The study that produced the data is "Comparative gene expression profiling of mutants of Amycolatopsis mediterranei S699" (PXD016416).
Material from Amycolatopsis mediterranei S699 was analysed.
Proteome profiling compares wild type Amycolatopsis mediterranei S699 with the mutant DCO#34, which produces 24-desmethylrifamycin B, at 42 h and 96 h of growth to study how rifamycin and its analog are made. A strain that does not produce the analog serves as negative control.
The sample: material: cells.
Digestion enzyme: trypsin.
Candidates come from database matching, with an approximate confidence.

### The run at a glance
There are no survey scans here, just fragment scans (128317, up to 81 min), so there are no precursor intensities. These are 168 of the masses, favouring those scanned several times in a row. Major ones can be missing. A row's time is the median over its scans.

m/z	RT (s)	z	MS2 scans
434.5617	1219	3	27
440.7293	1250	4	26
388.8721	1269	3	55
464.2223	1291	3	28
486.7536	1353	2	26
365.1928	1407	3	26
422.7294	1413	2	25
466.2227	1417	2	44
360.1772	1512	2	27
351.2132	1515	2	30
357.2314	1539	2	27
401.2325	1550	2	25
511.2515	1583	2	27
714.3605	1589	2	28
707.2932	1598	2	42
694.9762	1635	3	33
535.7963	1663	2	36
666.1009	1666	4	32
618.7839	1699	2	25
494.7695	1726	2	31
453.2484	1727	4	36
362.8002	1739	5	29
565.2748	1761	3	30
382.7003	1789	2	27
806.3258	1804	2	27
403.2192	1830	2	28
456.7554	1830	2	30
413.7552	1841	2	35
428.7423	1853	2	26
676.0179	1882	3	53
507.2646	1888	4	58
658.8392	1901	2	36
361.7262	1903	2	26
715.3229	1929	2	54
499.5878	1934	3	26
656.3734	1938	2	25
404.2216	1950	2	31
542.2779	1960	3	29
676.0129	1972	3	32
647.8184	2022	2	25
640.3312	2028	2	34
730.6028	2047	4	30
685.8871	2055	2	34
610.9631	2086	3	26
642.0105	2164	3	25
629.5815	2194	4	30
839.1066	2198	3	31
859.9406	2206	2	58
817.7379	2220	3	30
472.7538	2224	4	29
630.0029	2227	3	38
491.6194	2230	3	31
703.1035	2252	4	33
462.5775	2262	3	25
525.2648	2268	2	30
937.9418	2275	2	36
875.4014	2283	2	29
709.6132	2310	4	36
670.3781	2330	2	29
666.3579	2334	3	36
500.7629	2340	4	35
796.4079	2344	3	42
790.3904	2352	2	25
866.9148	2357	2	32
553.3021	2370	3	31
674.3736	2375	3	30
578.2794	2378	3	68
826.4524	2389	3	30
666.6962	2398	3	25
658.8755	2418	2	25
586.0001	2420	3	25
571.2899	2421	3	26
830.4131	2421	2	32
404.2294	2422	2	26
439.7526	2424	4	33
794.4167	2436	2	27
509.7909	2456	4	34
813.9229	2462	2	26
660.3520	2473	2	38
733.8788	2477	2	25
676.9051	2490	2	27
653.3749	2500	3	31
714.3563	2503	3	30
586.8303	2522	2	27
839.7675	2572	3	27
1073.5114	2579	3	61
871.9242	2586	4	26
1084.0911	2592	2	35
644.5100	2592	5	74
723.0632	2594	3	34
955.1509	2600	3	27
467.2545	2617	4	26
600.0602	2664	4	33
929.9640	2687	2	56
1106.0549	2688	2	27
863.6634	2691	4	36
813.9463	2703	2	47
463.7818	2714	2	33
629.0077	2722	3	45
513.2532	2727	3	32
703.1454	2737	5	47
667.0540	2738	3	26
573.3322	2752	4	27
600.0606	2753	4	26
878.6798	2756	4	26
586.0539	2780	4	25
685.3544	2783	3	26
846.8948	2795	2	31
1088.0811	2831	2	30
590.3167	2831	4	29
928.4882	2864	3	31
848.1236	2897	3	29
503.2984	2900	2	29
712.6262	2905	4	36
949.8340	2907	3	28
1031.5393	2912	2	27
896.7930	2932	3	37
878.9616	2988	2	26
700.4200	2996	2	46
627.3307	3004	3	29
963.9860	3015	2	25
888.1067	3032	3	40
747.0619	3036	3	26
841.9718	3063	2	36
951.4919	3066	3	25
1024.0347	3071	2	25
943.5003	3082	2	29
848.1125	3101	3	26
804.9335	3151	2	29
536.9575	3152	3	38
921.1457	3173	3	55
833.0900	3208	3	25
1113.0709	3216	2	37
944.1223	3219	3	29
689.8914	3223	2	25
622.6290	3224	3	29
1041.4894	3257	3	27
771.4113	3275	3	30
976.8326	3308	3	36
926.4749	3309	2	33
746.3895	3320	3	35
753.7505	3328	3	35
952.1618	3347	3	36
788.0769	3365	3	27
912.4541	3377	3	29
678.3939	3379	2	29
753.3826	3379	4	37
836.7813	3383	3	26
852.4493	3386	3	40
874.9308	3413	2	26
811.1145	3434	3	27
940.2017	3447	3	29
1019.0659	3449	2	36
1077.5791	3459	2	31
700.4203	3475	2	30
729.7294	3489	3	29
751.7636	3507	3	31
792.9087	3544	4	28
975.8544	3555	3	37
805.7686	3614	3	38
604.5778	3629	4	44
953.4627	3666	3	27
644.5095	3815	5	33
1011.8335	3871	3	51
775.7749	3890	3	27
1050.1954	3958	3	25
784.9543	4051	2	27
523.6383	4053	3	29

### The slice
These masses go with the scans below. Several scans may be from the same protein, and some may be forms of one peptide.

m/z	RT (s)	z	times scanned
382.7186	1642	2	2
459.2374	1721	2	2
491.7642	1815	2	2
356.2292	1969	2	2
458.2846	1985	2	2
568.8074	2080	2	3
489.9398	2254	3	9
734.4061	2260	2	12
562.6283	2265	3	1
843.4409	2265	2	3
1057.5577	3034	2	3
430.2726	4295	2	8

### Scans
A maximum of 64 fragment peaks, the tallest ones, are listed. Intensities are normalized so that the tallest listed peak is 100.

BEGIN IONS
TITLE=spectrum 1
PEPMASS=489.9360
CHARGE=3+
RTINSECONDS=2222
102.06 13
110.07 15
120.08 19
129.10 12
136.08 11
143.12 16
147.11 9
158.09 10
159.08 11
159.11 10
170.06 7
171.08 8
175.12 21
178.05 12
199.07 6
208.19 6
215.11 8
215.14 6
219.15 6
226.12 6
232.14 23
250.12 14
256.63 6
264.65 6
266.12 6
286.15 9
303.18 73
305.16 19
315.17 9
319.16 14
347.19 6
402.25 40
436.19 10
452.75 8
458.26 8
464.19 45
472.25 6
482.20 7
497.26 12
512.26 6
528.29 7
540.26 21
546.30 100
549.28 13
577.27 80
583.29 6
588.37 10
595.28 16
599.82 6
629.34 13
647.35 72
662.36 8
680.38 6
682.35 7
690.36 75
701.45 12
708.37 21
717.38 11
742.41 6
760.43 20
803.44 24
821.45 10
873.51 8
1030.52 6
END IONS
What each peak is: 175.12 = y1 +R, 232.14 = y2 +G, 303.18 = y3 +A, 402.25 = y4 +V, 546.30 = y6 +GS, 647.35 = y7 +T, 760.43 = y8 +L, 873.51 = y9 +L, 482.20 = b5, 595.28 = b6 +L, 708.37 = b7 +L, 821.45 = b8 +L, 158.09 = y1-NH3, 215.11 = y2-NH3, 286.15 = y3-NH3, 472.25 = y5-NH3, 528.29 = y6-H2O, 264.65 = y6-H2O++, 629.34 = y7-H2O, 315.17 = y7-H2O++, 742.41 = y8-H2O, 199.07 = b2-H2O, 464.19 = b5-H2O, 577.27 = b6-H2O, 690.36 = b7-H2O, 803.44 = b8-H2O, 452.75 = b9-H2O++, 102.06 = a1, 159.08 = int(SA), 215.14 = int(LT), 266.12 = int(AGH), 110.07 = Imm-H
What it could be:
#1 ESAGHLLLTGSVAGR (99%)
From: Short-chain dehydrogenase/reductase (RAM_24880, A0A9R0UA41)

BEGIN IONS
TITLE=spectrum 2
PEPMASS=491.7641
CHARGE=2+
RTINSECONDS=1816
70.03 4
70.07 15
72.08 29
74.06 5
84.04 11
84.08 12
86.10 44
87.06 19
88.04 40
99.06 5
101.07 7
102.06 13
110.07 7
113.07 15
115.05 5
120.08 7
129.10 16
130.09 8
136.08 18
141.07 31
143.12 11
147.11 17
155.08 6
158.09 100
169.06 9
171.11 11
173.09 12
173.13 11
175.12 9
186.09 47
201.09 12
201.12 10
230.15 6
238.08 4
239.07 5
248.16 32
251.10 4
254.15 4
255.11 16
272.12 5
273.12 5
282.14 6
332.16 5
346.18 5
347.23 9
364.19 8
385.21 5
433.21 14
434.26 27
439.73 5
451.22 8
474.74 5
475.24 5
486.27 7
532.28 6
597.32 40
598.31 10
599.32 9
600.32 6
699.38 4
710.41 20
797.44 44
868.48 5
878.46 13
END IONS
What each peak is: 147.11 = y1 +K, 248.16 = y2 +T, 347.23 = y3 +V, 434.26 = y4 +S, 597.32 = y5 +Y, 710.41 = y6 +L, 797.44 = y7 +S, 868.48 = y8 +A, 186.09 = b2 +NA, 273.12 = b3 +S, 129.10 = y1-H2O, 130.09 = y1-NH3, 230.15 = y2-H2O, 169.06 = b2-NH3, 255.11 = b3-H2O, 87.06 = a1, 158.09 = a2, 173.13 = int(SL-CO), 201.12 = int(SL), 251.10 = int(YS), 346.18 = int(SLY-H2O), 364.19 = int(SLY), 451.22 = int(SLYS), 72.08 = Imm-V, 74.06 = Imm-T, 84.08 = Imm-K-NH3, 86.10 = Imm-L/I, 136.08 = Imm-Y
What it could be:
#1 NASLYSVTK (99%)
From: Short-chain dehydrogenase/reductase (RAM_24880, A0A9R0UA41)

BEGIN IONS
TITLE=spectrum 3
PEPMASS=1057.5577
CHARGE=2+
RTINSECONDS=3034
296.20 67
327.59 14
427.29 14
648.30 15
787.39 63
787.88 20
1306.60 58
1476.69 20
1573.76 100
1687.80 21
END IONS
What each peak is: 648.30 = y5, 1306.60 = y11, 1476.69 = y13 +GI, 1573.76 = y14 +P, 787.39 = y14++, 1687.80 = y15 +N, 427.29 = b4, 296.20 = b3-H2O
What it could be:
#1 VTLINPGITDTDILTDEQR (90%)
From: Short-chain dehydrogenase/reductase (RAM_24880, A0A9R0UA41)

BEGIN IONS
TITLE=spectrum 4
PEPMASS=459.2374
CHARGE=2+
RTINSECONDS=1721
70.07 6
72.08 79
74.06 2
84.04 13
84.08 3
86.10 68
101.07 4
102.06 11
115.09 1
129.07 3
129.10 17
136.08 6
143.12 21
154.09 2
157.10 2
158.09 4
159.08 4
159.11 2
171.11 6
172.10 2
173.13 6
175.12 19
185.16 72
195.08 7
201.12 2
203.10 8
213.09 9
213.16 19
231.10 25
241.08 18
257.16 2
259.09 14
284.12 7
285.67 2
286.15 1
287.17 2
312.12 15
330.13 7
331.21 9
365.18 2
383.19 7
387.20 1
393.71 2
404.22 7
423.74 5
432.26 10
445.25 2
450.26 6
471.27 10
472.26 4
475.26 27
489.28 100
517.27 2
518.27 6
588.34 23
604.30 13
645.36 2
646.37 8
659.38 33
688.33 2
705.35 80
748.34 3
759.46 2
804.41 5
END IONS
What each peak is: 175.12 = y1 +R, 331.21 = y3 +GV, 432.26 = y4 +T, 489.28 = y5 +G, 588.34 = y6 +V, 659.38 = y7 +A, 259.09 = b2 +EE, 330.13 = b3 +A, 158.09 = y1-NH3, 257.16 = y2-NH3, 471.27 = y5-H2O, 285.67 = y6-H2O++, 241.08 = b2-H2O, 312.12 = b3-H2O, 102.06 = a1, 231.10 = a2, 129.10 = int(VG-CO), 143.12 = int(AV-CO), 157.10 = int(VG), 159.08 = int(GT), 171.11 = int(AV), 72.08 = Imm-V, 74.06 = Imm-T, 84.04 = Imm-E-H2O
What it could be:
#1 EEAVGTGVR (99%)
From: Short-chain dehydrogenase/reductase (RAM_24880, A0A9R0UA41)
Likely co-fragmented peptide: LVTEATQR (2+), giving 213.16 = b2, 404.22 = y3, 475.26 = y4, 604.30 = y5, 705.35 = y6, 804.41 = y7

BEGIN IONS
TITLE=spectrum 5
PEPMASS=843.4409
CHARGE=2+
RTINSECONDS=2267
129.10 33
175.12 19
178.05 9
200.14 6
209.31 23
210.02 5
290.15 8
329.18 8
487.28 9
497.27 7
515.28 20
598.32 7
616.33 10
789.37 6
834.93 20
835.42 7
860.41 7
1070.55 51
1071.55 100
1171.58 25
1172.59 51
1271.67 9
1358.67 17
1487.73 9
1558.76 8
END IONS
What each peak is: 175.12 = y1 +R, 290.15 = y2 +D, 789.37 = y7, 860.41 = y8 +A, 1070.55 = y10 +PL, 1171.58 = y11 +T, 200.14 = b2 +KA, 329.18 = b3 +E, 515.28 = b5 +SV, 616.33 = b6 +T, 497.27 = b5-H2O, 598.32 = b6-H2O, 487.28 = a5, 834.93 = precursor-NH3++
What it could be:
#1 KAESVTPLAAELGEDR (99%)
From: Short-chain dehydrogenase/reductase (RAM_24880, A0A9R0UA41)

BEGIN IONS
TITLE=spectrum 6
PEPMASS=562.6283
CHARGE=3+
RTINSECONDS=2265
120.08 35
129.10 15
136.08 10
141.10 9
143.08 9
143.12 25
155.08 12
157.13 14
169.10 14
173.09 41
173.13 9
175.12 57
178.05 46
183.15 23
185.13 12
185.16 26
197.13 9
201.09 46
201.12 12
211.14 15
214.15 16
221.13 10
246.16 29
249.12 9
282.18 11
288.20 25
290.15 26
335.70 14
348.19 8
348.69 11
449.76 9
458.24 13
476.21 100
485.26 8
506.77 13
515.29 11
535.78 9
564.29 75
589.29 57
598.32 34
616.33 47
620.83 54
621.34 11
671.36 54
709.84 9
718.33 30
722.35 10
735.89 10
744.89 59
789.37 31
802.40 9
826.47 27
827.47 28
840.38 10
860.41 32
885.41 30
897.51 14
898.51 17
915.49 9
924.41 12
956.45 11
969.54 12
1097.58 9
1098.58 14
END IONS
The same neutral mass as scan 5, in a different charge state and at about the same time. The peaks in common include that scan's b5, b6, y1, y2, y7 and y8.
What each peak is: 175.12 = y1 +R, 290.15 = y2 +D, 476.21 = y4 +GE, 589.29 = y5 +L, 718.33 = y6 +E, 789.37 = y7 +A, 860.41 = y8 +A, 535.78 = y10++ +PL, 515.29 = b5, 616.33 = b6 +T, 826.47 = b8 +PL, 897.51 = b9 +A, 1097.58 = b11 +AE, 598.32 = b6-H2O, 348.19 = b7-H2O++, 282.18 = int(PLA), 827.47 = b8 iso1
What it could be:
#1 KAESVTPLAAELGEDR (99%)
From: Short-chain dehydrogenase/reductase (RAM_24880, A0A9R0UA41)

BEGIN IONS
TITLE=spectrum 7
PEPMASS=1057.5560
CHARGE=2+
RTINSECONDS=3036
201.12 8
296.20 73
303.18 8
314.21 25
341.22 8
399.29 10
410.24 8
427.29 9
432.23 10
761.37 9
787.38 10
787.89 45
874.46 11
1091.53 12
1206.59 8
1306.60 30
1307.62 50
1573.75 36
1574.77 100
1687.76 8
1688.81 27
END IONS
The same precursor as scan 3 and at about the same time. Recurring here: scan 3's b4, y11, y14 and y14++.
What each peak is: 303.18 = y2 +QR, 432.23 = y3 +E, 761.37 = y6 +LTD, 874.46 = y7 +I, 1306.60 = y11, 1573.75 = y14 +PGI, 787.38 = y14++, 201.12 = b2 +VT, 314.21 = b3 +L, 427.29 = b4 +I, 296.20 = b3-H2O, 399.29 = a4, 341.22 = int(LIN)
What it could be:
#1 VTLINPGITDTDILTDEQR (99%)
From: Short-chain dehydrogenase/reductase (RAM_24880, A0A9R0UA41)

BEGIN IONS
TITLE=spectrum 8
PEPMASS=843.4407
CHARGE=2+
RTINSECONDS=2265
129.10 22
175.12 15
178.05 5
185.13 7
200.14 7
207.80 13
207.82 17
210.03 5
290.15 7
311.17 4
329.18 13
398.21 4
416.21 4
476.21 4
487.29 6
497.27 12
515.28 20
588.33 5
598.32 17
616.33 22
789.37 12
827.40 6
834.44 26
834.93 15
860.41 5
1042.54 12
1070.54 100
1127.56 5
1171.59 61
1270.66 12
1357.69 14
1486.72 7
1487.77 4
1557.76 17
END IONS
Same precursor as scan 5 and at about the same time. The peaks in common include that scan's b5, b6, y1, y2, y7, y8, y10 and y11.
What each peak is: 175.12 = y1 +R, 290.15 = y2 +D, 476.21 = y4 +GE, 789.37 = y7 +AEL, 860.41 = y8 +A, 1070.54 = y10 +PL, 1171.59 = y11 +T, 1270.66 = y12 +V, 1357.69 = y13 +S, 1486.72 = y14 +E, 1557.76 = y15 +A, 200.14 = b2 +KA, 329.18 = b3 +E, 416.21 = b4 +S, 515.28 = b5 +V, 616.33 = b6 +T, 311.17 = b3-H2O, 398.21 = b4-H2O, 497.27 = b5-H2O, 598.32 = b6-H2O, 487.29 = a5, 588.33 = a6, 834.93 = precursor-NH3++, 185.13 = int(LA)
What it could be:
#1 KAESVTPLAAELGEDR (99%)
From: Short-chain dehydrogenase/reductase (RAM_24880, A0A9R0UA41)

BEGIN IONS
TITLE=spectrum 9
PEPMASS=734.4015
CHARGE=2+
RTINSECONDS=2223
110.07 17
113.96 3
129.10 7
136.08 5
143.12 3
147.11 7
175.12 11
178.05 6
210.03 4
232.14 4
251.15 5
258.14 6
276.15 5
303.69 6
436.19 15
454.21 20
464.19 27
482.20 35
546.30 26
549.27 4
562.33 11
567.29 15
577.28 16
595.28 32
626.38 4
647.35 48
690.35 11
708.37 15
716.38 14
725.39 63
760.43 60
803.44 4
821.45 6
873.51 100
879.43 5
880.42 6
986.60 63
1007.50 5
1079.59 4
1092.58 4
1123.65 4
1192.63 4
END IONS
Same neutral mass as scan 1, at another charge and at about the same time. The peaks in common include scan 1's b7, b8, y1, y2, y6, y7, y8 and y9.
What each peak is: 175.12 = y1 +R, 232.14 = y2 +G, 546.30 = y6, 647.35 = y7 +T, 760.43 = y8 +L, 873.51 = y9 +L, 986.60 = y10 +L, 1123.65 = y11 +H, 562.33 = y11++, 482.20 = b5, 595.28 = b6 +L, 708.37 = b7 +L, 821.45 = b8 +L, 464.19 = b5-H2O, 577.28 = b6-H2O, 690.35 = b7-H2O, 803.44 = b8-H2O, 454.21 = a5, 567.29 = a6, 725.39 = precursor-H2O++, 251.15 = int(HL), 258.14 = int(SVA), 110.07 = Imm-H
What it could be:
#1 ESAGHLLLTGSVAGR (99%)
From: Short-chain dehydrogenase/reductase (RAM_24880, A0A9R0UA41)

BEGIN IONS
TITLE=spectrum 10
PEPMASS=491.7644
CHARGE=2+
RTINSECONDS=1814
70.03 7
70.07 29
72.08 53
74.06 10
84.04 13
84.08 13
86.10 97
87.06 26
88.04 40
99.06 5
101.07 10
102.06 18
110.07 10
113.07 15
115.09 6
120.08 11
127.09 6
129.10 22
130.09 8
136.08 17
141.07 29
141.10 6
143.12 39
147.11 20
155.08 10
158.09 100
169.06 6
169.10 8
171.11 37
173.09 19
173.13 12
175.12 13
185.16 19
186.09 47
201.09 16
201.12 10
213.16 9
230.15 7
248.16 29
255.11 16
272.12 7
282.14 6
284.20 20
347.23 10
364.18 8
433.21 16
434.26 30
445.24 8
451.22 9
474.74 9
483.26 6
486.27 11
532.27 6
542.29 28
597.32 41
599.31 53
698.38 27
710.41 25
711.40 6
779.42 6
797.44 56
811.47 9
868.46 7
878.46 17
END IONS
Same precursor as scan 2 and at about the same time. The peaks in common include scan 2's b2, y1, y2, y3, y4, y5, y6 and y7.
What each peak is: 147.11 = y1 +K, 248.16 = y2 +T, 347.23 = y3 +V, 434.26 = y4 +S, 597.32 = y5 +Y, 710.41 = y6 +L, 797.44 = y7 +S, 186.09 = b2 +NA, 129.10 = y1-H2O, 130.09 = y1-NH3, 230.15 = y2-H2O, 779.42 = y7-H2O, 169.06 = b2-NH3, 255.11 = b3-H2O, 87.06 = a1, 158.09 = a2, 173.13 = int(SL-CO), 201.12 = int(SL), 364.18 = int(SLY), 451.22 = int(SLYS), 72.08 = Imm-V, 74.06 = Imm-T, 84.08 = Imm-K-NH3, 86.10 = Imm-L/I, 136.08 = Imm-Y
What it could be:
#1 NASLYSVTK (99%)
From: Short-chain dehydrogenase/reductase (RAM_24880, A0A9R0UA41)

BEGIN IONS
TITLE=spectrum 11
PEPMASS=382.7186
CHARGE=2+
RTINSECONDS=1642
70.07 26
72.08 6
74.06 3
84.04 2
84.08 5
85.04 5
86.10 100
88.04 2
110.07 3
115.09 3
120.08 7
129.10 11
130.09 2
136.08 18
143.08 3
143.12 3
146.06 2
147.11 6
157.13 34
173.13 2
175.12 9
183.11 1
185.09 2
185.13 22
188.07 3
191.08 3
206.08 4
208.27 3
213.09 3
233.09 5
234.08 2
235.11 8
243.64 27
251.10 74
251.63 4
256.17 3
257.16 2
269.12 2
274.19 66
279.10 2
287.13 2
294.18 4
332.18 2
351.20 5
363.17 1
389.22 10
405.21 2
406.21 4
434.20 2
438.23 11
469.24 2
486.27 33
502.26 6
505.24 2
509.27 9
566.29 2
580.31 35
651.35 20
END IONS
What each peak is: 147.11 = y1 +K, 294.18 = y2 +F, 351.20 = y3 +G, 438.23 = y4 +S, 509.27 = y5 +A, 580.31 = y6 +A, 651.35 = y7 +A, 185.13 = b2 +LA, 256.17 = b3 +A, 129.10 = y1-H2O, 130.09 = y1-NH3, 157.13 = a2, 115.09 = int(AA-CO), 143.08 = int(AA), 287.13 = int(AASG), 363.17 = int(ASGF), 84.08 = Imm-K-NH3, 86.10 = Imm-L/I, 120.08 = Imm-F
What it could be:
#1 LAAASGFK (99%)
From: Short-chain dehydrogenase/reductase (RAM_24880, A0A9R0UA41)

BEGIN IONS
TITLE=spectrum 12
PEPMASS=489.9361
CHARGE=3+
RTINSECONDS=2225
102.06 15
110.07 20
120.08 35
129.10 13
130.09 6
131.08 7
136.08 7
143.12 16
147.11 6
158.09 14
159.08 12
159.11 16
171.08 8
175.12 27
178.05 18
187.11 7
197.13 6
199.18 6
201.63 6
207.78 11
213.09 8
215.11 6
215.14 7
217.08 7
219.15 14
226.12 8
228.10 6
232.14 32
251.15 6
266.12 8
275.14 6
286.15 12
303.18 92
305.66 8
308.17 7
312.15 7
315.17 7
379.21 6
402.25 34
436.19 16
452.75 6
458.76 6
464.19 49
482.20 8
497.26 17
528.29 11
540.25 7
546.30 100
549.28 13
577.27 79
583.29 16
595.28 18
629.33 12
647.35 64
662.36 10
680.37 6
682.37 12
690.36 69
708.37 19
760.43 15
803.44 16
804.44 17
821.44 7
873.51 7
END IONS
The same precursor as scan 1 and at about the same time. The peaks in common include that scan's y1, y2, y3, y4, y6, y7, y8 and y9.
What each peak is: 175.12 = y1 +R, 232.14 = y2 +G, 303.18 = y3 +A, 402.25 = y4 +V, 201.63 = y4++, 546.30 = y6 +GS, 647.35 = y7 +T, 760.43 = y8 +L, 873.51 = y9 +L, 217.08 = b2 +ES, 482.20 = b5 +AGH, 595.28 = b6 +L, 708.37 = b7 +L, 821.44 = b8 +L, 158.09 = y1-NH3, 215.11 = y2-NH3, 286.15 = y3-NH3, 528.29 = y6-H2O, 629.33 = y7-H2O, 315.17 = y7-H2O++, 464.19 = b5-H2O, 577.27 = b6-H2O, 690.36 = b7-H2O, 803.44 = b8-H2O, 452.75 = b9-H2O++, 102.06 = a1, 680.37 = a7, 131.08 = int(SA-CO), 159.08 = int(SA), 159.11 = int(SV-CO), 187.11 = int(SV), 197.13 = int(LT-H2O), 215.14 = int(LT), 251.15 = int(HL), 266.12 = int(AGH), 308.17 = int(GHL), 379.21 = int(AGHL), 110.07 = Imm-H
What it could be:
#1 ESAGHLLLTGSVAGR (99%)
From: Short-chain dehydrogenase/reductase (RAM_24880, A0A9R0UA41)

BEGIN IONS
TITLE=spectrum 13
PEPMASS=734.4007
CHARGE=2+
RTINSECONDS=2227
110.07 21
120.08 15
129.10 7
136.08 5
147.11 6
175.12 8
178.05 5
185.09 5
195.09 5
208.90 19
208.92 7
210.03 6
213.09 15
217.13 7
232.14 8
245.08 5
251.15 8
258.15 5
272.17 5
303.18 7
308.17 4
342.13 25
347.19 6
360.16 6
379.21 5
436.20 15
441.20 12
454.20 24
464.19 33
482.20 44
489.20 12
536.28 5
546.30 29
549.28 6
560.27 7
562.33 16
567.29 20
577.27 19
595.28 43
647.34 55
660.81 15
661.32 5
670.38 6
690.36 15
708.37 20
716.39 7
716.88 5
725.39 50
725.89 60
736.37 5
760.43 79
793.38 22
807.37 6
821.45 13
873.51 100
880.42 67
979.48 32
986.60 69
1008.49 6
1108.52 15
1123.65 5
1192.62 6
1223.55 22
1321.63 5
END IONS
Same neutral mass as scan 12, at another charge and at about the same time. The peaks in common include that scan's b8, y1, y2, y3, y6, y7, y8 and y9.
What each peak is: 175.12 = y1 +R, 232.14 = y2 +G, 303.18 = y3 +A, 546.30 = y6 +GSV, 647.34 = y7 +T, 760.43 = y8 +L, 873.51 = y9 +L, 986.60 = y10 +L, 1123.65 = y11 +H, 562.33 = y11++, 482.20 = b5, 595.28 = b6 +L, 708.37 = b7 +L, 821.45 = b8 +L, 464.19 = b5-H2O, 577.27 = b6-H2O, 690.36 = b7-H2O, 454.20 = a5, 567.29 = a6, 725.39 = precursor-H2O++, 725.89 = precursor-NH3++, 195.09 = int(GH), 251.15 = int(HL), 258.15 = int(SVA), 308.17 = int(GHL), 379.21 = int(AGHL), 110.07 = Imm-H
What it could be:
#1 ESAGHLLLTGSVAGR (99%)
From: Short-chain dehydrogenase/reductase (RAM_24880, A0A9R0UA41)
Likely co-fragmented peptide: FPDEVSGAETYPR (2+), giving 272.17 = y2, 360.16 = b3, 489.20 = b4, 536.28 = y4, 793.38 = y7, 880.42 = y8, 979.48 = y9, 1108.52 = y10, 1223.55 = y11

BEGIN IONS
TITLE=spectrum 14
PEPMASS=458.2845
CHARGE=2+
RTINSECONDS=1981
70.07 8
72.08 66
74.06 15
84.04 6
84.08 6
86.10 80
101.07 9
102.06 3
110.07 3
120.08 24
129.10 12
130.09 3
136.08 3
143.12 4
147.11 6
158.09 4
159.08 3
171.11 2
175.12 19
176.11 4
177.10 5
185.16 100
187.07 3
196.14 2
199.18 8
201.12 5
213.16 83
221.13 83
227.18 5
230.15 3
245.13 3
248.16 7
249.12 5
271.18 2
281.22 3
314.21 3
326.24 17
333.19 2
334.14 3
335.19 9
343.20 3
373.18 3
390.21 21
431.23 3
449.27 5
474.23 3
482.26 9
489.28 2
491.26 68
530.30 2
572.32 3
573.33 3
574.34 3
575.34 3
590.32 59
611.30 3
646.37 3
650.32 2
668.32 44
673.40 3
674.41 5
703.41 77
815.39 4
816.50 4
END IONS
What each peak is: 175.12 = y1 +R, 333.19 = y3 +AS, 390.21 = y4 +G, 491.26 = y5 +T, 590.32 = y6 +V, 703.41 = y7 +L, 213.16 = b2 +VL, 326.24 = b3 +L, 158.09 = y1-NH3, 245.13 = y2-NH3, 373.18 = y4-NH3, 474.23 = y5-NH3, 572.32 = y6-H2O, 343.20 = y7-H2O++, 185.16 = a2, 449.27 = precursor-H2O++, 159.08 = int(TG), 199.18 = int(LL-CO), 201.12 = int(VT), 227.18 = int(LL), 314.21 = int(LVT), 72.08 = Imm-V, 74.06 = Imm-T, 86.10 = Imm-L/I
What it could be:
#1 VLLVTGASR (99%)
From: Short-chain dehydrogenase/reductase (RAM_24880, A0A9R0UA41)
Likely co-fragmented peptide: TFGEFSTK (2+), giving 147.11 = y1, 248.16 = y2, 249.12 = b2, 335.19 = y3, 482.26 = y4, 611.30 = y5, 668.32 = y6, 815.39 = y7

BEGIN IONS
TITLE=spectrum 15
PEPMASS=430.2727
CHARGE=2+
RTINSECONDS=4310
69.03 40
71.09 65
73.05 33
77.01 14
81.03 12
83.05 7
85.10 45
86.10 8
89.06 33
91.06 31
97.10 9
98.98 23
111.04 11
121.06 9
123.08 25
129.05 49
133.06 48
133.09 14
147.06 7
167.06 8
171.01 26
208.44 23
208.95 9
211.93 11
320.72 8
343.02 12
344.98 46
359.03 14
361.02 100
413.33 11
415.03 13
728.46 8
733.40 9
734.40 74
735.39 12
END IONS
What each peak is: none
What it could be: not identified

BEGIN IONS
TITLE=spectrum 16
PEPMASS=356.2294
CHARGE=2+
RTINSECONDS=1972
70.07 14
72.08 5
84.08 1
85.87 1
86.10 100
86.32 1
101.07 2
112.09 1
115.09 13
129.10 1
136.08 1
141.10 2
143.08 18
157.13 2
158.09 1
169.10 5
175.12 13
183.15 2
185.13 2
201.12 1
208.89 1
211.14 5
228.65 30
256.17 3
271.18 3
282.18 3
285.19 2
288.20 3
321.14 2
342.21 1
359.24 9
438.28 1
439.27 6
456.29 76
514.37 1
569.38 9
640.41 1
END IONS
What each peak is: 175.12 = y1 +R, 288.20 = y2 +L, 359.24 = y3 +A, 456.29 = y4 +P, 228.65 = y4++, 569.38 = y5 +L, 285.19 = y5++, 640.41 = y6 +A, 143.08 = b2 +AA, 256.17 = b3 +L, 158.09 = y1-NH3, 271.18 = y2-NH3, 342.21 = y3-NH3, 438.28 = y4-H2O, 439.27 = y4-NH3, 115.09 = a2, 141.10 = int(PA-CO), 157.13 = int(AL-CO), 169.10 = int(PA), 183.15 = int(LP-CO), 185.13 = int(AL), 211.14 = int(LP), 282.18 = int(ALP), 70.07 = Imm-P, 86.10 = Imm-L/I, 112.09 = Imm-R-NH3
What it could be:
#1 AALPALR (98%)
From: Short-chain dehydrogenase/reductase (RAM_24880, A0A9R0UA41)

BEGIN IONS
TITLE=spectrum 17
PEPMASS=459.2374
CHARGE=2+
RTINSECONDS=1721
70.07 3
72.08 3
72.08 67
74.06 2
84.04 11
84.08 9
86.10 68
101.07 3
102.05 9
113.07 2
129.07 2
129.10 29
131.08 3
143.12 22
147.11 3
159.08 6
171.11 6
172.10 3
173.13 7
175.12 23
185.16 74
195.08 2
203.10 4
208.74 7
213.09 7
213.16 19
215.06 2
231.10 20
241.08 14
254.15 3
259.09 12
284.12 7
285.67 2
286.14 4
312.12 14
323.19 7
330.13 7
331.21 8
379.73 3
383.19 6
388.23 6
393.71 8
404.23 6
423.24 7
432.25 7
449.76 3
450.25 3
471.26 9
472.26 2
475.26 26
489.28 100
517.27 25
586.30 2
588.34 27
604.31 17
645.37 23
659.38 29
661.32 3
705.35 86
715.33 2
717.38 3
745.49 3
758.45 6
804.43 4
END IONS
Same precursor as scan 4 and at about the same time. Recurring here: scan 4's b2, b3, y1, y3, y4, y5, y6 and y7.
What each peak is: 175.12 = y1 +R, 331.21 = y3 +GV, 432.25 = y4 +T, 489.28 = y5 +G, 588.34 = y6 +V, 659.38 = y7 +A, 259.09 = b2 +EE, 330.13 = b3 +A, 471.26 = y5-H2O, 285.67 = y6-H2O++, 241.08 = b2-H2O, 312.12 = b3-H2O, 102.05 = a1, 231.10 = a2, 72.08 = Imm-V, 74.06 = Imm-T, 84.04 = Imm-E-H2O
What it could be:
#1 EEAVGTGVR (99%)
From: Short-chain dehydrogenase/reductase (RAM_24880, A0A9R0UA41)
Likely co-fragmented peptide: LVTEATQR (2+), giving 213.16 = b2, 404.23 = y3, 475.26 = y4, 604.31 = y5, 705.35 = y6

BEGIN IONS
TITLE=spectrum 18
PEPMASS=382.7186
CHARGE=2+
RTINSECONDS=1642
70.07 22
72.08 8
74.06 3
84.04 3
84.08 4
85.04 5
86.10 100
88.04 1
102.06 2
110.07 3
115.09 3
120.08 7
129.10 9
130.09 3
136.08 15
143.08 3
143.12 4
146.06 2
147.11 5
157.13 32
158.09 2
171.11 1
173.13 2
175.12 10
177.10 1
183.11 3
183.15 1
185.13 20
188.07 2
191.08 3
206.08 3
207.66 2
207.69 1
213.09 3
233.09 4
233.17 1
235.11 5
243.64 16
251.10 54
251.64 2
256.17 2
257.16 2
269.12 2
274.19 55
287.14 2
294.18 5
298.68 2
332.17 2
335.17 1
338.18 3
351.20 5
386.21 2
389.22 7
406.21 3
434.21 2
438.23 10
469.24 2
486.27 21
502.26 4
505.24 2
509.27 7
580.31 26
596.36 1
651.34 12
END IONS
The same precursor as scan 11 and at about the same time. Shared peaks include scan 11's b3, y1, y2, y3, y4, y5, y6 and y7.
What each peak is: 147.11 = y1 +K, 294.18 = y2 +F, 351.20 = y3 +G, 438.23 = y4 +S, 509.27 = y5 +A, 580.31 = y6 +A, 651.34 = y7 +A, 185.13 = b2 +LA, 256.17 = b3 +A, 129.10 = y1-H2O, 130.09 = y1-NH3, 157.13 = a2, 115.09 = int(AA-CO), 143.08 = int(AA), 287.14 = int(AASG), 84.08 = Imm-K-NH3, 86.10 = Imm-L/I, 120.08 = Imm-F
What it could be:
#1 LAAASGFK (99%)
From: Short-chain dehydrogenase/reductase (RAM_24880, A0A9R0UA41)

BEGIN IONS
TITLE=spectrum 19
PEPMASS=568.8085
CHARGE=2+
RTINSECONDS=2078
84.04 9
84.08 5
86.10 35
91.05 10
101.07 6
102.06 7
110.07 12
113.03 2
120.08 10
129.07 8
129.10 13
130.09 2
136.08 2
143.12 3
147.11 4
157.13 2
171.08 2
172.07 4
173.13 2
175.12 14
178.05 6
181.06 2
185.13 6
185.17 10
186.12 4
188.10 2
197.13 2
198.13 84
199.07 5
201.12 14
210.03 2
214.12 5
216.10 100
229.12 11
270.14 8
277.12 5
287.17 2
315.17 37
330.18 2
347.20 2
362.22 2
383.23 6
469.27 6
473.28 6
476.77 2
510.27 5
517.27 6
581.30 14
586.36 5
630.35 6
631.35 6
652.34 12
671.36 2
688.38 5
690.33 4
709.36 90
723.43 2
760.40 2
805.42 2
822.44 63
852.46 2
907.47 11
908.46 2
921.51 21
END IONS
What each peak is: 175.12 = y1 +R, 347.20 = y3 +TA, 510.27 = y4 +Y, 581.30 = y5 +A, 652.34 = y6 +A, 709.36 = y7 +G, 822.44 = y8 +L, 921.51 = y9 +V, 216.10 = b2 +TN, 315.17 = b3 +V, 330.18 = y3-NH3, 805.42 = y8-NH3, 199.07 = b2-NH3, 188.10 = a2, 287.17 = a3, 101.07 = int(GA-CO), 129.07 = int(GA), 186.12 = int(NV-CO), 214.12 = int(NV), 86.10 = Imm-L/I, 136.08 = Imm-Y
What it could be:
#1 TNVLGAAYTAR (99%)
From: Short-chain dehydrogenase/reductase (RAM_24880, A0A9R0UA41)

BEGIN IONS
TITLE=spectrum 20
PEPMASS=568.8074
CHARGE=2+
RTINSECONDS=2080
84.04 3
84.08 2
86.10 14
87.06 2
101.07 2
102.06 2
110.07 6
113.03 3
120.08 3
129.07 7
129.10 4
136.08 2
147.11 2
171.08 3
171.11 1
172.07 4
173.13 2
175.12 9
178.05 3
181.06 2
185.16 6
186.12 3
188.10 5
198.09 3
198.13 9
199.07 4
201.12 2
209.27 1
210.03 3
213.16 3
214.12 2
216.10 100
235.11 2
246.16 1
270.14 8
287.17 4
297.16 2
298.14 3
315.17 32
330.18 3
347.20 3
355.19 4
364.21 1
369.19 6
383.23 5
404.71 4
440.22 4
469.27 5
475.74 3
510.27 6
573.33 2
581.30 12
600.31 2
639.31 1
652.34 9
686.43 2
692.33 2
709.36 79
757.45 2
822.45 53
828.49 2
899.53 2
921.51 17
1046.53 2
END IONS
The same precursor as scan 19 and at about the same time. Shared peaks include that scan's y1, y3, y4, y5, y6, y7, y8 and y9.
What each peak is: 175.12 = y1 +R, 246.16 = y2 +A, 347.20 = y3 +T, 510.27 = y4 +Y, 581.30 = y5 +A, 652.34 = y6 +A, 709.36 = y7 +G, 822.45 = y8 +L, 921.51 = y9 +V, 216.10 = b2 +TN, 315.17 = b3 +V, 330.18 = y3-NH3, 692.33 = y7-NH3, 198.09 = b2-H2O, 199.07 = b2-NH3, 297.16 = b3-H2O, 298.14 = b3-NH3, 188.10 = a2, 287.17 = a3, 101.07 = int(GA-CO), 129.07 = int(GA), 171.11 = int(LG), 185.16 = int(VL-CO), 186.12 = int(NV-CO), 213.16 = int(VL), 214.12 = int(NV), 235.11 = int(AY), 86.10 = Imm-L/I, 87.06 = Imm-N, 136.08 = Imm-Y
What it could be:
#1 TNVLGAAYTAR (99%)
From: Short-chain dehydrogenase/reductase (RAM_24880, A0A9R0UA41)
Likely co-fragmented peptide: RVQESHAAAAILGVER (3+), giving 573.33 = y5, 600.31 = b5, 757.45 = y7, 828.49 = y8, 899.53 = y9

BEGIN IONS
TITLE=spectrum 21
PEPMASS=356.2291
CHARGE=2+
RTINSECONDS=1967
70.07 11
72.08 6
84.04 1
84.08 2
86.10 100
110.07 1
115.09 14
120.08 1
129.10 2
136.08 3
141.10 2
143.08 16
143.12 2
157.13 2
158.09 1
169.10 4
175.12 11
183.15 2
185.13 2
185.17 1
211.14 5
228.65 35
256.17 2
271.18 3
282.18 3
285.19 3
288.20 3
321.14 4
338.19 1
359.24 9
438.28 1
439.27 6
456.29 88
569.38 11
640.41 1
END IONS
The same precursor as scan 16 and at about the same time. Shared peaks include that scan's y1, y2, y3, y4, y4++, y5, y5++ and y6.
What each peak is: 175.12 = y1 +R, 288.20 = y2 +L, 359.24 = y3 +A, 456.29 = y4 +P, 228.65 = y4++, 569.38 = y5 +L, 285.19 = y5++, 640.41 = y6 +A, 143.08 = b2 +AA, 256.17 = b3 +L, 158.09 = y1-NH3, 271.18 = y2-NH3, 438.28 = y4-H2O, 439.27 = y4-NH3, 115.09 = a2, 141.10 = int(PA-CO), 157.13 = int(AL-CO), 169.10 = int(PA), 183.15 = int(LP-CO), 185.13 = int(AL), 211.14 = int(LP), 282.18 = int(ALP), 70.07 = Imm-P, 86.10 = Imm-L/I
What it could be:
#1 AALPALR (98%)
From: Short-chain dehydrogenase/reductase (RAM_24880, A0A9R0UA41)

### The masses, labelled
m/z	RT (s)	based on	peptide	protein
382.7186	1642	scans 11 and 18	LAAASGFK	Short-chain dehydrogenase/reductase (A0A9R0UA41)
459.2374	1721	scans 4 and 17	EEAVGTGVR	Short-chain dehydrogenase/reductase (A0A9R0UA41)
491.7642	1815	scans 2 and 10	NASLYSVTK	Short-chain dehydrogenase/reductase (A0A9R0UA41)
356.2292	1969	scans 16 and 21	AALPALR	Short-chain dehydrogenase/reductase (A0A9R0UA41)
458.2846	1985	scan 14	VLLVTGASR	Short-chain dehydrogenase/reductase (A0A9R0UA41)
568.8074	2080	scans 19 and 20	TNVLGAAYTAR	Short-chain dehydrogenase/reductase (A0A9R0UA41)
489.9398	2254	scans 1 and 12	ESAGHLLLTGSVAGR	Short-chain dehydrogenase/reductase (A0A9R0UA41)
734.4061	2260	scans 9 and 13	ESAGHLLLTGSVAGR	Short-chain dehydrogenase/reductase (A0A9R0UA41)
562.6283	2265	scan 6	KAESVTPLAAELGEDR	Short-chain dehydrogenase/reductase (A0A9R0UA41)
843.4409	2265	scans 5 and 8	KAESVTPLAAELGEDR	Short-chain dehydrogenase/reductase (A0A9R0UA41)
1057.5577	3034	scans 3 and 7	VTLINPGITDTDILTDEQR	Short-chain dehydrogenase/reductase (A0A9R0UA41)
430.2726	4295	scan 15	no label	-

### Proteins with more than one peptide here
- Scans 1, 2, 3, 4, 5, 6, 7, 8, 9, 10, 11, 12, 13, 14, 16, 17, 18, 19, 20 and 21: 9 peptides of Short-chain dehydrogenase/reductase (RAM_24880, A0A9R0UA41). These scans cover residues 5-13, 22-29, 36-51, 112-144, 148-156 and 168-195 of its 233 residues.